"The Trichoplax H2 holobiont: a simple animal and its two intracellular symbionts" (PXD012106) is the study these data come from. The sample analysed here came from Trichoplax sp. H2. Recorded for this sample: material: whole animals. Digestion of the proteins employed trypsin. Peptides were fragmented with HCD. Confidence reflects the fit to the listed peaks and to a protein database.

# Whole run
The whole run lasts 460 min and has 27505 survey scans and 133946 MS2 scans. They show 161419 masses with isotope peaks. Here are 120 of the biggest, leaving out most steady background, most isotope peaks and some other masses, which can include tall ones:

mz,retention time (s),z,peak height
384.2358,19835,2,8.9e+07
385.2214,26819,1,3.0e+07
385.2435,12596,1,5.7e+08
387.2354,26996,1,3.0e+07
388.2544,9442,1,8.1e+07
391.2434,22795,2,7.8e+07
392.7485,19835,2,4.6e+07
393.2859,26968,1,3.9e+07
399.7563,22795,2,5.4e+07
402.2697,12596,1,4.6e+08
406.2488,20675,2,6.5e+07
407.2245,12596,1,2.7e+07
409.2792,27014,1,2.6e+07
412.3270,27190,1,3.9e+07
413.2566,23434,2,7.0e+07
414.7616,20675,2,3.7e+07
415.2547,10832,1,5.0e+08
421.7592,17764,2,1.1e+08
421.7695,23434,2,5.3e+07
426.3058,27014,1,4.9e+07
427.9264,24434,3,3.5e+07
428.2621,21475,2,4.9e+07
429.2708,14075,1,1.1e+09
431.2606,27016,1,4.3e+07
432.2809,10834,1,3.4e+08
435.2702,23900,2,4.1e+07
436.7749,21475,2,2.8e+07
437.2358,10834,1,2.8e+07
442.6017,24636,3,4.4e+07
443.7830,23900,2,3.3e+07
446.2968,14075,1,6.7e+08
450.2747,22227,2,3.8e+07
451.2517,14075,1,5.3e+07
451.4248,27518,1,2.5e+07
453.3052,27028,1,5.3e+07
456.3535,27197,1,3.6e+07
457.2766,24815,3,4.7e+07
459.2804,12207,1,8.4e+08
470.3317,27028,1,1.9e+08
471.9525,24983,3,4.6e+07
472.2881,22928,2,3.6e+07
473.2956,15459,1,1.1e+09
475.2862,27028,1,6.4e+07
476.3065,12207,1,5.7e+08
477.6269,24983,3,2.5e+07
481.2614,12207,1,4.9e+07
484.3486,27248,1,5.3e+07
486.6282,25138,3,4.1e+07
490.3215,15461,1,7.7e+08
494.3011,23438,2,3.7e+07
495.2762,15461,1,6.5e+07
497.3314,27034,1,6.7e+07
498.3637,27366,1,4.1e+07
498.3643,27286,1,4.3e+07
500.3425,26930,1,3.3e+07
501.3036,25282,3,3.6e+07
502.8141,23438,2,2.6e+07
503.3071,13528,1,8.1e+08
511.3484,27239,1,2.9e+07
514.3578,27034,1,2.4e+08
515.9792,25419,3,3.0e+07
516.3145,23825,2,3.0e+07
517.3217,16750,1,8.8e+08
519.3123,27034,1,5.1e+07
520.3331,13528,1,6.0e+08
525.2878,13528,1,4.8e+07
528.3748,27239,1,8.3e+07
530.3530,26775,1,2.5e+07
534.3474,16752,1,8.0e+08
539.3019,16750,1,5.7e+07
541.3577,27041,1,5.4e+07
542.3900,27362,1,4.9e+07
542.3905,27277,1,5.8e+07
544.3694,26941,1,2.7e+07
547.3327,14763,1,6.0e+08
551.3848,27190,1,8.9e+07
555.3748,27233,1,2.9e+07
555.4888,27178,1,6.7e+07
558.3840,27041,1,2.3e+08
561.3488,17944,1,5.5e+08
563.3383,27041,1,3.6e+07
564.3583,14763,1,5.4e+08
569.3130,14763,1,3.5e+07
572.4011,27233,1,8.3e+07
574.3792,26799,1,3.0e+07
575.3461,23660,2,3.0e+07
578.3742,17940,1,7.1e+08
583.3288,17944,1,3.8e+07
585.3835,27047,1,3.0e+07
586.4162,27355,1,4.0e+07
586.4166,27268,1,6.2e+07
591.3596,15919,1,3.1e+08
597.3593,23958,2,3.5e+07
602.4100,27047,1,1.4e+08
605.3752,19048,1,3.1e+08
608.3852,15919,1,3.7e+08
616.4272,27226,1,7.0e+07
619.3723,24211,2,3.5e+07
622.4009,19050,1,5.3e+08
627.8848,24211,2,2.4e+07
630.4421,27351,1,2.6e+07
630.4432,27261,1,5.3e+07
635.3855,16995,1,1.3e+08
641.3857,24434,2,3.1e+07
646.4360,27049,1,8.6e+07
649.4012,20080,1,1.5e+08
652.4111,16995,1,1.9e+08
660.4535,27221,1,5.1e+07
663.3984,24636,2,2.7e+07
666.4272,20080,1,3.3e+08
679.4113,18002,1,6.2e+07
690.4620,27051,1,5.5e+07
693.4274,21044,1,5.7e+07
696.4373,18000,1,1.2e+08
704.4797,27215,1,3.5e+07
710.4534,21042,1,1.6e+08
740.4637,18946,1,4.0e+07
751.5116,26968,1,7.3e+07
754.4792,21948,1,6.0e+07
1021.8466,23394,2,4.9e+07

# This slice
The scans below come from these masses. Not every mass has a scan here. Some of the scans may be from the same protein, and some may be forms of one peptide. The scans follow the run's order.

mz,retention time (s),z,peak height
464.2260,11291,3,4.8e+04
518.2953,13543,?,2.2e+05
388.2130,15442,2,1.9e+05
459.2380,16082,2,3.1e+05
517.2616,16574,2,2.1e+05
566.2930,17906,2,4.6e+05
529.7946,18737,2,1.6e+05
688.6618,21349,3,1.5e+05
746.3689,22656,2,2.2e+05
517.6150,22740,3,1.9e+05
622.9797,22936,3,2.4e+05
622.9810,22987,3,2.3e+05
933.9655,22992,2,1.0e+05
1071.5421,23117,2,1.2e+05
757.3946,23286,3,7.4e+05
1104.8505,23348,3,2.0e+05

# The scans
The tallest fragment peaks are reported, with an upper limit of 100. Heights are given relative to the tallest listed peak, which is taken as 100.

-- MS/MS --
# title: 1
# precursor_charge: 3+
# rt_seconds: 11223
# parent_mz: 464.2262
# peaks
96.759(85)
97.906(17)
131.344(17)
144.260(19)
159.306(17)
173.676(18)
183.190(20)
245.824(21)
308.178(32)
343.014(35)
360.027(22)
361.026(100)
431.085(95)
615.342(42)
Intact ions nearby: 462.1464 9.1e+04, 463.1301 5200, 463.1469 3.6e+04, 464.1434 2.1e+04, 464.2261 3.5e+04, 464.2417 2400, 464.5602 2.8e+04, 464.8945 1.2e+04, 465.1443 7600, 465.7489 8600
Assigned peaks: 615.342 (y(6)) | 308.178 (y(6)^2)
Likeliest peptide: M[Oxidation]GPSSAASAPTGNVK
Confidence: possible

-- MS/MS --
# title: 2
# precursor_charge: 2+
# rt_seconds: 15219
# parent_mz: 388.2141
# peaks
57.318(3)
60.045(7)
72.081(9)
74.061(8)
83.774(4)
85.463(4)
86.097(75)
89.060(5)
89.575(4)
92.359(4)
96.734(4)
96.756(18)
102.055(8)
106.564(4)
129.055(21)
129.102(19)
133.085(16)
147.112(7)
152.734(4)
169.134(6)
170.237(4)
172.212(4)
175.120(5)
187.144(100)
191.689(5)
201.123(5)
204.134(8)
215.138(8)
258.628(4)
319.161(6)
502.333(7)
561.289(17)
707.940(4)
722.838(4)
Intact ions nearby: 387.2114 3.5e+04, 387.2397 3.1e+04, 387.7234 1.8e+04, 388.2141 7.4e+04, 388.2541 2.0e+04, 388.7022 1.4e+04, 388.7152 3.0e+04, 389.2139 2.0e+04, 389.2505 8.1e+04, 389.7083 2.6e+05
Assigned peaks: 187.144 (a(2)) | 86.097 (imm L/I) | 129.102 (y(1)-H2O) | 561.289 (y(5)) | 204.134 (y(2)) | 215.138 (b(2)) | 74.061 (a(1)) | 102.055 (imm E) | 147.112 (y(1)) | 319.161 (y(3))
Likeliest peptide: TIELDGK
Confidence: likely

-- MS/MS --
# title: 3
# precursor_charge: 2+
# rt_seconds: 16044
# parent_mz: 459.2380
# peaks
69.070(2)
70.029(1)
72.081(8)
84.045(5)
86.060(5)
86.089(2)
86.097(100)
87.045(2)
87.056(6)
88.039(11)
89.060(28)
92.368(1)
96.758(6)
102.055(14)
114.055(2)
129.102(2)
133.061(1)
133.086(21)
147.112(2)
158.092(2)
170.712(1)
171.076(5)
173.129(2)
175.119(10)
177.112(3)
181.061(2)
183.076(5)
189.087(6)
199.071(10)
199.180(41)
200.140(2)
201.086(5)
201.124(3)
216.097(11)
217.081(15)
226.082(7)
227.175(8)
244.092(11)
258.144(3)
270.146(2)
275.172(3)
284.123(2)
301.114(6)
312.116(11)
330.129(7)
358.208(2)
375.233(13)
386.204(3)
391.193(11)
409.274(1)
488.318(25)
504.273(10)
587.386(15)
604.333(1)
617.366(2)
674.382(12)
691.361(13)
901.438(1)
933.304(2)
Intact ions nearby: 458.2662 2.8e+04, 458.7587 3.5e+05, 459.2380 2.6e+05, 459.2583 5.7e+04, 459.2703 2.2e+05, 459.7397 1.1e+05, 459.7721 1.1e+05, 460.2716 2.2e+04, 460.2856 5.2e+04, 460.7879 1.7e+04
Assigned peaks: 86.097 (imm L/I) | 102.055 (imm E) | 674.382 (y(6)) | 244.092 (b(2)) | 391.193 (y(3)) | 216.097 (a(2)) | 175.119 (y(1)) | 504.273 (y(4)) | 226.082 (b(2)-H2O) | 301.114 (b(3)) | 87.056 (a(1)) | 84.045 (imm E-H2O) | 617.366 (y(5)) | 158.092 (y(1)-NH3)
Likeliest peptide: NEGLISER
Confidence: confident

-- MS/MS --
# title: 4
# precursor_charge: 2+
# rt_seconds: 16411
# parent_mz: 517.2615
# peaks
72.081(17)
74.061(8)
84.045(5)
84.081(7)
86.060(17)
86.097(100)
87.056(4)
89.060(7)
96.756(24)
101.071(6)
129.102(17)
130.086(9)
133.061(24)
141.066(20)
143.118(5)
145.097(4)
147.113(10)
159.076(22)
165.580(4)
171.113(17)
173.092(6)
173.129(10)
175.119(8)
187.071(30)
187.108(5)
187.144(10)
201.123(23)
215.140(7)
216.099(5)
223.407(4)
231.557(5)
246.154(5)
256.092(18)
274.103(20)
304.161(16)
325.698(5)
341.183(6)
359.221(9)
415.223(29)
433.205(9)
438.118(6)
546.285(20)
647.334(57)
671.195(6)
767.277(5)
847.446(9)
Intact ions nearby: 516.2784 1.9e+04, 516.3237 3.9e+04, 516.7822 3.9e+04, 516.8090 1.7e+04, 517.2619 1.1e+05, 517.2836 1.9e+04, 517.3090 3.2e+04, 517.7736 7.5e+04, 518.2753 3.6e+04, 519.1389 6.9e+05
Assigned peaks: 86.097 (imm L/I) | 647.334 (y(5)) | 187.071 (b(2)) | 415.223 (y(7)-H2O^2) | 201.123 (internal SL) | 159.076 (a(2)) | 546.285 (y(4)) | 274.103 (b(3)) | 256.092 (b(3)-H2O) | 304.161 (y(2)) | 187.144 (internal LT-CO) | 173.129 (internal SL-CO) | 847.446 (y(7)) | 433.205 (y(3)) | 74.061 (imm T) | 175.119 (y(1)) | 215.140 (internal LT) | 84.045 (imm E-H2O)
Likeliest peptide: ADSLTLEER
Confidence: confident

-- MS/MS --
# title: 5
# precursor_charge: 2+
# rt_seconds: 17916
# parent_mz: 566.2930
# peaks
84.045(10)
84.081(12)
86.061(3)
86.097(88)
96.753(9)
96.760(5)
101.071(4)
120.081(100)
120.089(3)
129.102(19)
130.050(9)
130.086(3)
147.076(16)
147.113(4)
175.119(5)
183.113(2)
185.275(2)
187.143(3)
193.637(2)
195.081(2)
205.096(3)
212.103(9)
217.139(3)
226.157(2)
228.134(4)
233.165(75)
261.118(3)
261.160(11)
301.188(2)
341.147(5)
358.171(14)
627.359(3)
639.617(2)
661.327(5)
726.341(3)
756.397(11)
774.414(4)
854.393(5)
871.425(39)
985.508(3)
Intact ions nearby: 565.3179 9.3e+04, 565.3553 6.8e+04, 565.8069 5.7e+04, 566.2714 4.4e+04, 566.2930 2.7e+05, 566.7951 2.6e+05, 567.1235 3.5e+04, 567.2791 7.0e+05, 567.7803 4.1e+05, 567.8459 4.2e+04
Assigned peaks: 120.081 (imm F) | 86.097 (imm L/I) | 233.165 (a(2)) | 871.425 (y(7)) | 147.076 (y(1)) | 358.171 (y(3)) | 261.160 (b(2)) | 756.397 (y(6)) | 84.045 (imm E-H2O) | 130.050 (y(1)-NH3) | 212.103 (internal PN) | 854.393 (y(7)-NH3) | 661.327 (b(5)) | 341.147 (y(3)-NH3) | 774.414 (b(6)) | 101.071 (imm Q) | 261.118 (y(2)) | 627.359 (y(5)) | 985.508 (b(8))
Likeliest peptide: FIDERLPNQ
Confidence: confident

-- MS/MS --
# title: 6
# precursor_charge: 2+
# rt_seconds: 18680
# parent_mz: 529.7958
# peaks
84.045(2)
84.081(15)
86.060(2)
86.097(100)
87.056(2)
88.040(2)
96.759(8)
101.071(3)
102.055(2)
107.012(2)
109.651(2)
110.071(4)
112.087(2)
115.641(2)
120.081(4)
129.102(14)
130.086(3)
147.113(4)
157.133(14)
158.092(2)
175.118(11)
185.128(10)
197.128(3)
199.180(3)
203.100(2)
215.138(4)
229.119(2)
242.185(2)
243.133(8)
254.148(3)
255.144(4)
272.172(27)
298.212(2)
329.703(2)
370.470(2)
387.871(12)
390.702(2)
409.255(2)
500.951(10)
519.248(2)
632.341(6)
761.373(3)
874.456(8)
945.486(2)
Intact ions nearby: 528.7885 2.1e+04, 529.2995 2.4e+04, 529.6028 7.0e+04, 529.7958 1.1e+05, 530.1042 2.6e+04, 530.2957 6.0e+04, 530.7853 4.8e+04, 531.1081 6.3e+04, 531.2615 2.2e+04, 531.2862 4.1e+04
Assigned peaks: 86.097 (imm L/I) | 157.133 (a(2)) | 175.118 (y(1)) | 185.128 (b(2)) | 874.456 (y(7)) | 243.133 (internal LE) | 632.341 (y(5)) | 215.138 (internal LE-CO) | 101.071 (imm Q) | 761.373 (y(6)) | 298.212 (b(3)) | 945.486 (y(8)) | 84.045 (imm E-H2O) | 519.248 (y(4)) | 102.055 (imm E) | 158.092 (y(1)-NH3) | 112.087 (imm R-NH3)
Likeliest peptide: LALEIEQSR
Confidence: confident

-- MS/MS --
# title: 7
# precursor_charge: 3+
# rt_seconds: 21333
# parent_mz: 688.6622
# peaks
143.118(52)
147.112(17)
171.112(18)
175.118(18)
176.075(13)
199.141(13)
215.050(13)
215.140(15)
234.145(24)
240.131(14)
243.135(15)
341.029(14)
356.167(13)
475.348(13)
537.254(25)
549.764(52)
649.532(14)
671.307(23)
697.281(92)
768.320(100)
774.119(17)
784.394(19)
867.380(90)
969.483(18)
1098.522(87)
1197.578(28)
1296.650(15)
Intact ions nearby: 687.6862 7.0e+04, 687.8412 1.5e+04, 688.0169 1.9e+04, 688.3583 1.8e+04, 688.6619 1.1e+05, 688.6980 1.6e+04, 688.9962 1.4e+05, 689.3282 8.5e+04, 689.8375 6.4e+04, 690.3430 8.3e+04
Assigned peaks: 768.320 (y(7)) | 697.281 (y(6)) | 867.380 (y(8)) | 1098.522 (b(10)) | 549.764 (b(10)^2) | 143.118 (internal VA-CO) | 1197.578 (b(11)) | 537.254 (y(5)) | 234.145 (y(2)) | 671.307 (b(6)) | 784.394 (b(7)) | 171.112 (internal VA) | 969.483 (b(9)) | 147.112 (y(1)) | 1296.650 (b(12))
Likeliest peptide: VSEFHAINAEVVAC[Carbamidomethyl]STDSK
Confidence: confident

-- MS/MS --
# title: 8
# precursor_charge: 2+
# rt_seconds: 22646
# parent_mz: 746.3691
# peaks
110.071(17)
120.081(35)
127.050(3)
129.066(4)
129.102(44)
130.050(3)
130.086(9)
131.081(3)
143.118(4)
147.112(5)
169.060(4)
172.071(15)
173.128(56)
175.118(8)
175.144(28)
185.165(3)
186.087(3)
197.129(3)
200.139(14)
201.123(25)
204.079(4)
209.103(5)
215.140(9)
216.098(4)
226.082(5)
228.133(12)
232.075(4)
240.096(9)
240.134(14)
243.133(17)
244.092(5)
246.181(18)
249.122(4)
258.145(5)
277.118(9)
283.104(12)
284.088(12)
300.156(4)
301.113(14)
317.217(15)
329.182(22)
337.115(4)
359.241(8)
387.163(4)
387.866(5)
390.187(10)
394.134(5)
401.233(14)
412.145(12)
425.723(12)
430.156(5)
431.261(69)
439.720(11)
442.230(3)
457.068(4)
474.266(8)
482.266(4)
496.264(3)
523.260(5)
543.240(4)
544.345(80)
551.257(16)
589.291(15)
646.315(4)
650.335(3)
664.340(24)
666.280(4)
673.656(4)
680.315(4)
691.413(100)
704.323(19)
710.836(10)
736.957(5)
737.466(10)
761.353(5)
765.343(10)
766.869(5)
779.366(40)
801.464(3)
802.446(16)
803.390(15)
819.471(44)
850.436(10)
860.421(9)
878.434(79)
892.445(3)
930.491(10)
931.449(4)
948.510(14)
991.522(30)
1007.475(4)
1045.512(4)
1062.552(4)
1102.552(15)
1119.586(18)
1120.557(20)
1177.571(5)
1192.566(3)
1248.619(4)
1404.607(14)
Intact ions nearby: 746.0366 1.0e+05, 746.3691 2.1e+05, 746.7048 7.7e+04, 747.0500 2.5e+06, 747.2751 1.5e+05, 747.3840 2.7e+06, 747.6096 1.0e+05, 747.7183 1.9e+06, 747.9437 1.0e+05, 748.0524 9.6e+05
Assigned peaks: 878.434 (y(7)) | 129.102 (y(1)-H2O) | 779.366 (y(6)) | 991.522 (y(8)) | 1120.557 (y(9)) | 243.133 (b(2)) | 1102.552 (b(9)) | 439.720 (y(7)^2) | 390.187 (y(6)^2) | 215.140 (a(2)) | 860.421 (y(7)-H2O) | 130.086 (y(1)-NH3) | 147.112 (y(1)) | 761.353 (y(6)-H2O) | 666.280 (y(5)) | 496.264 (y(8)^2)
Likeliest peptide: ELEELVIEM[Oxidation]ENK
Confidence: confident

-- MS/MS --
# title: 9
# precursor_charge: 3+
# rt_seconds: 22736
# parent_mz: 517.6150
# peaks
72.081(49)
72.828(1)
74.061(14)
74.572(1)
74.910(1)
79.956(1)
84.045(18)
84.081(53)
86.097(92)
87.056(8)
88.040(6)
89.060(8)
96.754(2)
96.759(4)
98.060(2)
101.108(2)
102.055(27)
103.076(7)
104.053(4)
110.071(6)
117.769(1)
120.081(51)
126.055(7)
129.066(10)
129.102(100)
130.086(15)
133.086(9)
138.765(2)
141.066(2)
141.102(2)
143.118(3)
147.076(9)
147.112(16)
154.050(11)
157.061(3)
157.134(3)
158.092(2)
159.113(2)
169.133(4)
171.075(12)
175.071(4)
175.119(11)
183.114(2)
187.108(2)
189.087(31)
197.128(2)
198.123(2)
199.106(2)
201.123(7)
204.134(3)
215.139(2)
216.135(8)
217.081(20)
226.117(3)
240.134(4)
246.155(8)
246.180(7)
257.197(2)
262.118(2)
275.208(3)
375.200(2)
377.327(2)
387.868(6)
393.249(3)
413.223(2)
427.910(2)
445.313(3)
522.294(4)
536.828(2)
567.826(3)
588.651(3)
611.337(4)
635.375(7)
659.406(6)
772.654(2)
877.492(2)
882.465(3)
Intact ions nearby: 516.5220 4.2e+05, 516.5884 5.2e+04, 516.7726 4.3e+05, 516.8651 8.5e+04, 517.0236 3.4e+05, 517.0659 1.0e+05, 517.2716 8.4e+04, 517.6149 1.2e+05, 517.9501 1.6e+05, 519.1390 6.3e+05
Assigned peaks: 129.102 (y(1)-H2O) | 86.097 (imm L/I) | 84.081 (imm K-NH3) | 120.081 (imm F) | 72.081 (imm V) | 189.087 (a(2)) | 102.055 (imm E) | 217.081 (b(2)) | 84.045 (imm E-H2O) | 147.112 (y(1)) | 130.086 (y(1)-NH3) | 74.061 (y(1)^2) | 216.135 (internal SK) | 246.180 (y(2)) | 635.375 (y(5)) | 201.123 (internal IS) | 611.337 (y(10)^2) | 522.294 (y(4)) | 567.826 (y(9)^2) | 393.249 (y(3)) | 198.123 (internal SK-H2O) | 101.108 (imm K) | 877.492 (y(7)) | 197.128 (y(3)^2) | 183.114 (internal IS-H2O)
Likeliest peptide: SEISKEEIIEFVK
Confidence: confident

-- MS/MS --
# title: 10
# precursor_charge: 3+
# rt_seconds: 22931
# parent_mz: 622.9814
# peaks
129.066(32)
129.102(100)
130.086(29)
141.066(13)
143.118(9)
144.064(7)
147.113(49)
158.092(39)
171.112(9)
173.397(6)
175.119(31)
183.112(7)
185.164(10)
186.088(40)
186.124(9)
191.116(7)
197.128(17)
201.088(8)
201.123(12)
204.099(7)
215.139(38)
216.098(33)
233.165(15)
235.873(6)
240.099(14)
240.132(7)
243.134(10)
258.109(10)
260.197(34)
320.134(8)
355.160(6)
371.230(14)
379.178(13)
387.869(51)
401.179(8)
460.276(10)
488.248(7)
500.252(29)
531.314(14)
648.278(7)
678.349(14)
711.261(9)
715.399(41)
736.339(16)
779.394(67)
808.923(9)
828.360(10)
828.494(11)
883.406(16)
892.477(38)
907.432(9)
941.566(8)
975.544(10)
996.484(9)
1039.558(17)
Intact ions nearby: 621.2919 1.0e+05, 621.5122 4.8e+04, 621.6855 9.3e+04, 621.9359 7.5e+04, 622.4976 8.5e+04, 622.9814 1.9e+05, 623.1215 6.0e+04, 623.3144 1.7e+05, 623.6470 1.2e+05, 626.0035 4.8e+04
Assigned peaks: 129.102 (y(1)-H2O) | 779.394 (y(7)) | 147.113 (y(1)) | 715.399 (y(7)-CH4SO) | 186.088 (b(2)) | 158.092 (a(2)) | 892.477 (y(8)) | 260.197 (y(2)) | 500.252 (b(5)) | 130.086 (y(1)-NH3) | 1039.558 (y(9)) | 371.230 (y(3)-H2O) | 531.314 (y(5)) | 678.349 (y(6)) | 460.276 (y(4)) | 401.179 (b(4))
Likeliest peptide: NATNVEQAFLTM[Oxidation]AAEIK
Confidence: confident

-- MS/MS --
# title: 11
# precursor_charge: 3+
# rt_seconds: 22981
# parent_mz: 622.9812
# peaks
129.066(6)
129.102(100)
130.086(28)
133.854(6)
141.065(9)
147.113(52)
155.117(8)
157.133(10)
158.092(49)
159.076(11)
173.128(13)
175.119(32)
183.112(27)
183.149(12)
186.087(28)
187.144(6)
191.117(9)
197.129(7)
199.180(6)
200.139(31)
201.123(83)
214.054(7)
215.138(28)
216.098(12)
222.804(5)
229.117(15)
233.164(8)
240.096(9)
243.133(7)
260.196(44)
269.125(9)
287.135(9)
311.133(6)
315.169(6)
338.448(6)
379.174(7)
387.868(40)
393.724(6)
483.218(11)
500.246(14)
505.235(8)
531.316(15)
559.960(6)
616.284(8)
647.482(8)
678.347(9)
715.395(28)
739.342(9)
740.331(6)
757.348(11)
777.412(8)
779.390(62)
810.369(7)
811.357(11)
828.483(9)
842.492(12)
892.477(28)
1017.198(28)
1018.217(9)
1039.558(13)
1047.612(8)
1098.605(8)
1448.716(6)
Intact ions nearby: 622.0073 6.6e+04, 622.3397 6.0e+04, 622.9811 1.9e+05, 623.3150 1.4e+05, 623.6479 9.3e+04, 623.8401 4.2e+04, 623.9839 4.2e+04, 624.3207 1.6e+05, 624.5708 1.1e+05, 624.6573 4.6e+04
The same precursor as scan 10. Recurring here: scan 10's b(5), y(1), y(2), y(5), y(6), y(7), y(8) and y(9).
Assigned peaks: 129.102 (y(1)-H2O) | 779.390 (y(7)) | 147.113 (y(1)) | 158.092 (a(2)) | 260.196 (y(2)) | 186.087 (b(2)) | 130.086 (y(1)-NH3) | 892.477 (y(8)) | 715.395 (y(7)-CH4SO) | 531.316 (y(5)) | 500.246 (b(5)) | 1039.558 (y(9)) | 757.348 (b(7)) | 811.357 (b(8)-NH3) | 483.218 (b(5)-NH3) | 287.135 (b(3)) | 828.483 (y(8)-CH4SO) | 739.342 (b(7)-H2O) | 269.125 (b(3)-H2O) | 678.347 (y(6)) | 810.369 (b(8)-H2O) | 740.331 (b(7)-NH3)
Likeliest peptide: NATNVEQAFLTM[Oxidation]AAEIK
Confidence: confident

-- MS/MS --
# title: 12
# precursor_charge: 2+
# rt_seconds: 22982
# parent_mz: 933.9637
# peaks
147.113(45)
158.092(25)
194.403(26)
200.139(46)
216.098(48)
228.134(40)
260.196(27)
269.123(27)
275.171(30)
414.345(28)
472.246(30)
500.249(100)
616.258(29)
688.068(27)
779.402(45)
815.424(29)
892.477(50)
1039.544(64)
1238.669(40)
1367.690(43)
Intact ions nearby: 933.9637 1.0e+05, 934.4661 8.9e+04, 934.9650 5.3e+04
The same neutral mass as scan 11, in a different charge state and at about the same time. Recurring here: that scan's b(5), y(1), y(2), y(7), y(8) and y(9).
Assigned peaks: 500.249 (b(5)) | 1039.544 (y(9)) | 892.477 (y(8)) | 216.098 (internal TN) | 779.402 (y(7)) | 147.113 (y(1)) | 1367.690 (y(12)) | 1238.669 (y(11)) | 260.196 (y(2)) | 269.123 (b(3)-H2O) | 158.092 (a(2))
Likeliest peptide: NATNVEQAFLTM[Oxidation]AAEIK
Confidence: probable

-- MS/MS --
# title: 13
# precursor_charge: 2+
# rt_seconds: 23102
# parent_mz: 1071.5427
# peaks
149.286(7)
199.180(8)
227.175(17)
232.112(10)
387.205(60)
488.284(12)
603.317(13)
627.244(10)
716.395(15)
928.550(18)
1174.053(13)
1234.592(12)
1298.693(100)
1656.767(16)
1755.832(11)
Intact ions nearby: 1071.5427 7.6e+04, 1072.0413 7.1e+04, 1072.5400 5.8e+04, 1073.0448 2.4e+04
Assigned peaks: 1298.693 (y(12)) | 387.205 (b(3)) | 928.550 (y(8)) | 227.175 (b(2)) | 716.395 (y(6)) | 603.317 (y(5)) | 488.284 (y(4)) | 199.180 (a(2))
Likeliest peptide: IIC[Carbamidomethyl]VNDEPTGDVLLDEALR
Confidence: probable

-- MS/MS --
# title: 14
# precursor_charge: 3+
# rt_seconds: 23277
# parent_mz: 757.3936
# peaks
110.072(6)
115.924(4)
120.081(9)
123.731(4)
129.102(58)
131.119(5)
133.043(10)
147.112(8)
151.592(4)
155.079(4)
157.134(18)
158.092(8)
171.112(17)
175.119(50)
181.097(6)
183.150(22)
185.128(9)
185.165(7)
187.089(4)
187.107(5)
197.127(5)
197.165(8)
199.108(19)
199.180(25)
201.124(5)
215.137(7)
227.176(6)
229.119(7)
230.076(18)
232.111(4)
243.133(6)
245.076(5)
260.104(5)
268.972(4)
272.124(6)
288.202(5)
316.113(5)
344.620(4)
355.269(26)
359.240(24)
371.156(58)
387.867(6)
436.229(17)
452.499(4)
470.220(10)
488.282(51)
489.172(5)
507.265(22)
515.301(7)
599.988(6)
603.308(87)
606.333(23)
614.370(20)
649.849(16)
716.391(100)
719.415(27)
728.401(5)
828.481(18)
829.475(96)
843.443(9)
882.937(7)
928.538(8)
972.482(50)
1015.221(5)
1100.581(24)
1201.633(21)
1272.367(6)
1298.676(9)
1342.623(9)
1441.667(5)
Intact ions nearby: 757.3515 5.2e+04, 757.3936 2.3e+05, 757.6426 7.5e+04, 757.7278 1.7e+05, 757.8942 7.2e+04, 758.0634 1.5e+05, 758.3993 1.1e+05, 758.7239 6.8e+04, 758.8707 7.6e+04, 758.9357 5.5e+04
Relative to scan 13, this peptide measures about 128.09 Da heavier. Shared peaks include scan 13's y(4), y(5), y(6), y(8) and y(12). Moved by the same mass: that scan's b(2) to 355.269 (b(3) here), b(3) to 515.301 (b(4) here).
Assigned peaks: 716.391 (y(6)) | 829.475 (y(7)) | 603.308 (y(5)) | 371.156 (internal PTGD) | 488.282 (y(4)) | 175.119 (y(1)) | 972.482 (b(8)) | 355.269 (b(3)) | 199.180 (internal II-CO) | 359.240 (y(3)) | 1100.581 (y(10)) | 1201.633 (y(11)) | 614.370 (b(5)) | 199.108 (internal PT) | 157.134 (internal AL-CO) | 230.076 (internal ND) | 171.112 (internal PT-CO) | 649.849 (y(12)^2) | 470.220 (internal PTGDV) | 133.043 (imm C(cam)) | 1342.623 (b(12)) | 185.128 (internal AL) | 843.443 (b(7)) | 1298.676 (y(12)) | 928.538 (y(8)) | 158.092 (y(1)-NH3) | 229.119 (internal LD) | 515.301 (b(4)) | 882.937 (b(16)-H2O^2) | 181.097 (internal PT-H2O) | 227.176 (internal II) | 272.124 (internal GDV) | 728.401 (b(6)) | 288.202 (y(2)) | 245.076 (internal DE) | 489.172 (internal C[Carbamidomethyl]VND) | 316.113 (internal DEA) | 201.124 (internal LD-CO) | 260.104 (internal C[Carbamidomethyl]V) | 232.111 (internal C[Carbamidomethyl]V-CO)
Likeliest peptide: KIIC[Carbamidomethyl]VNDEPTGDVLLDEALR
Confidence: confident

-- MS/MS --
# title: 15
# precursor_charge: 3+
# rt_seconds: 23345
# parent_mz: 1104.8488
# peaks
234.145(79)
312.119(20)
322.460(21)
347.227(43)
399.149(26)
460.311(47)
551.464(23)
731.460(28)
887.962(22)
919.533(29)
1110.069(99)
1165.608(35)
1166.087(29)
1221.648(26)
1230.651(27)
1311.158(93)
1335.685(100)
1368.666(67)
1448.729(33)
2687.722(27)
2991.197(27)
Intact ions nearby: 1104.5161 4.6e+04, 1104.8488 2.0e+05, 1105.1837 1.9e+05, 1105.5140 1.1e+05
Assigned peaks: no ion series assigned
Likeliest peptide: no peptide assigned

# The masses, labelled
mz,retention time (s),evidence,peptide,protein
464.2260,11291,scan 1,M[Oxidation]GPSSAASAPTGNVK (uncertain),"GTP-binding protein o-rab1 (B3RKM7), if the peptide is right"
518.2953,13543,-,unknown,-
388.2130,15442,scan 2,TIELDGK (uncertain),"GTP-binding protein o-rab1 (B3RKM7), if the peptide is right"
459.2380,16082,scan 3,NEGLISER,Glutathione transferase (B3S556)
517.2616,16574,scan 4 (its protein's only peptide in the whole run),ADSLTLEER,Septin-type G domain-containing protein (B3RMJ1) (rests on one peptide)
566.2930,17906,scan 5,FIDERLPNQ,palmitoyl-protein hydrolase (B3S2C9)
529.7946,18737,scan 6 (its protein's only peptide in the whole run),LALEIEQSR,PDZ domain-containing protein (B3RY40) (rests on one peptide)
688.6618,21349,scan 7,VSEFHAINAEVVAC[Carbamidomethyl]STDSK,thioredoxin-dependent peroxiredoxin (B3RX50)
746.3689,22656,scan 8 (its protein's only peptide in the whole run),ELEELVIEM[Oxidation]ENK,Centrosomal protein of 57 kDa (B3RYN7) (rests on one peptide)
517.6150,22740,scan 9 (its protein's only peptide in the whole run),SEISKEEIIEFVK,Luciferin 4-monooxygenase (B3RJA0) (rests on one peptide)
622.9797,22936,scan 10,NATNVEQAFLTM[Oxidation]AAEIK,GTP-binding protein o-rab1 (B3RKM7)
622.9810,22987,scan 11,NATNVEQAFLTM[Oxidation]AAEIK,GTP-binding protein o-rab1 (B3RKM7)
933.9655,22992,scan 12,NATNVEQAFLTM[Oxidation]AAEIK,GTP-binding protein o-rab1 (B3RKM7)
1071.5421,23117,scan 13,IIC[Carbamidomethyl]VNDEPTGDVLLDEALR,Golgi phosphoprotein 3 (B3RSG5)
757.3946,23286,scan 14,KIIC[Carbamidomethyl]VNDEPTGDVLLDEALR,Golgi phosphoprotein 3 (B3RSG5)
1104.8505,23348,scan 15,unknown,-

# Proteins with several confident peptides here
- Scans 13 and 14: 2 peptides of Golgi phosphoprotein 3 (TRIADDRAFT_23040, B3RSG5, Trichoplax adhaerens). These scans cover residues 108-127 of its 287 residues.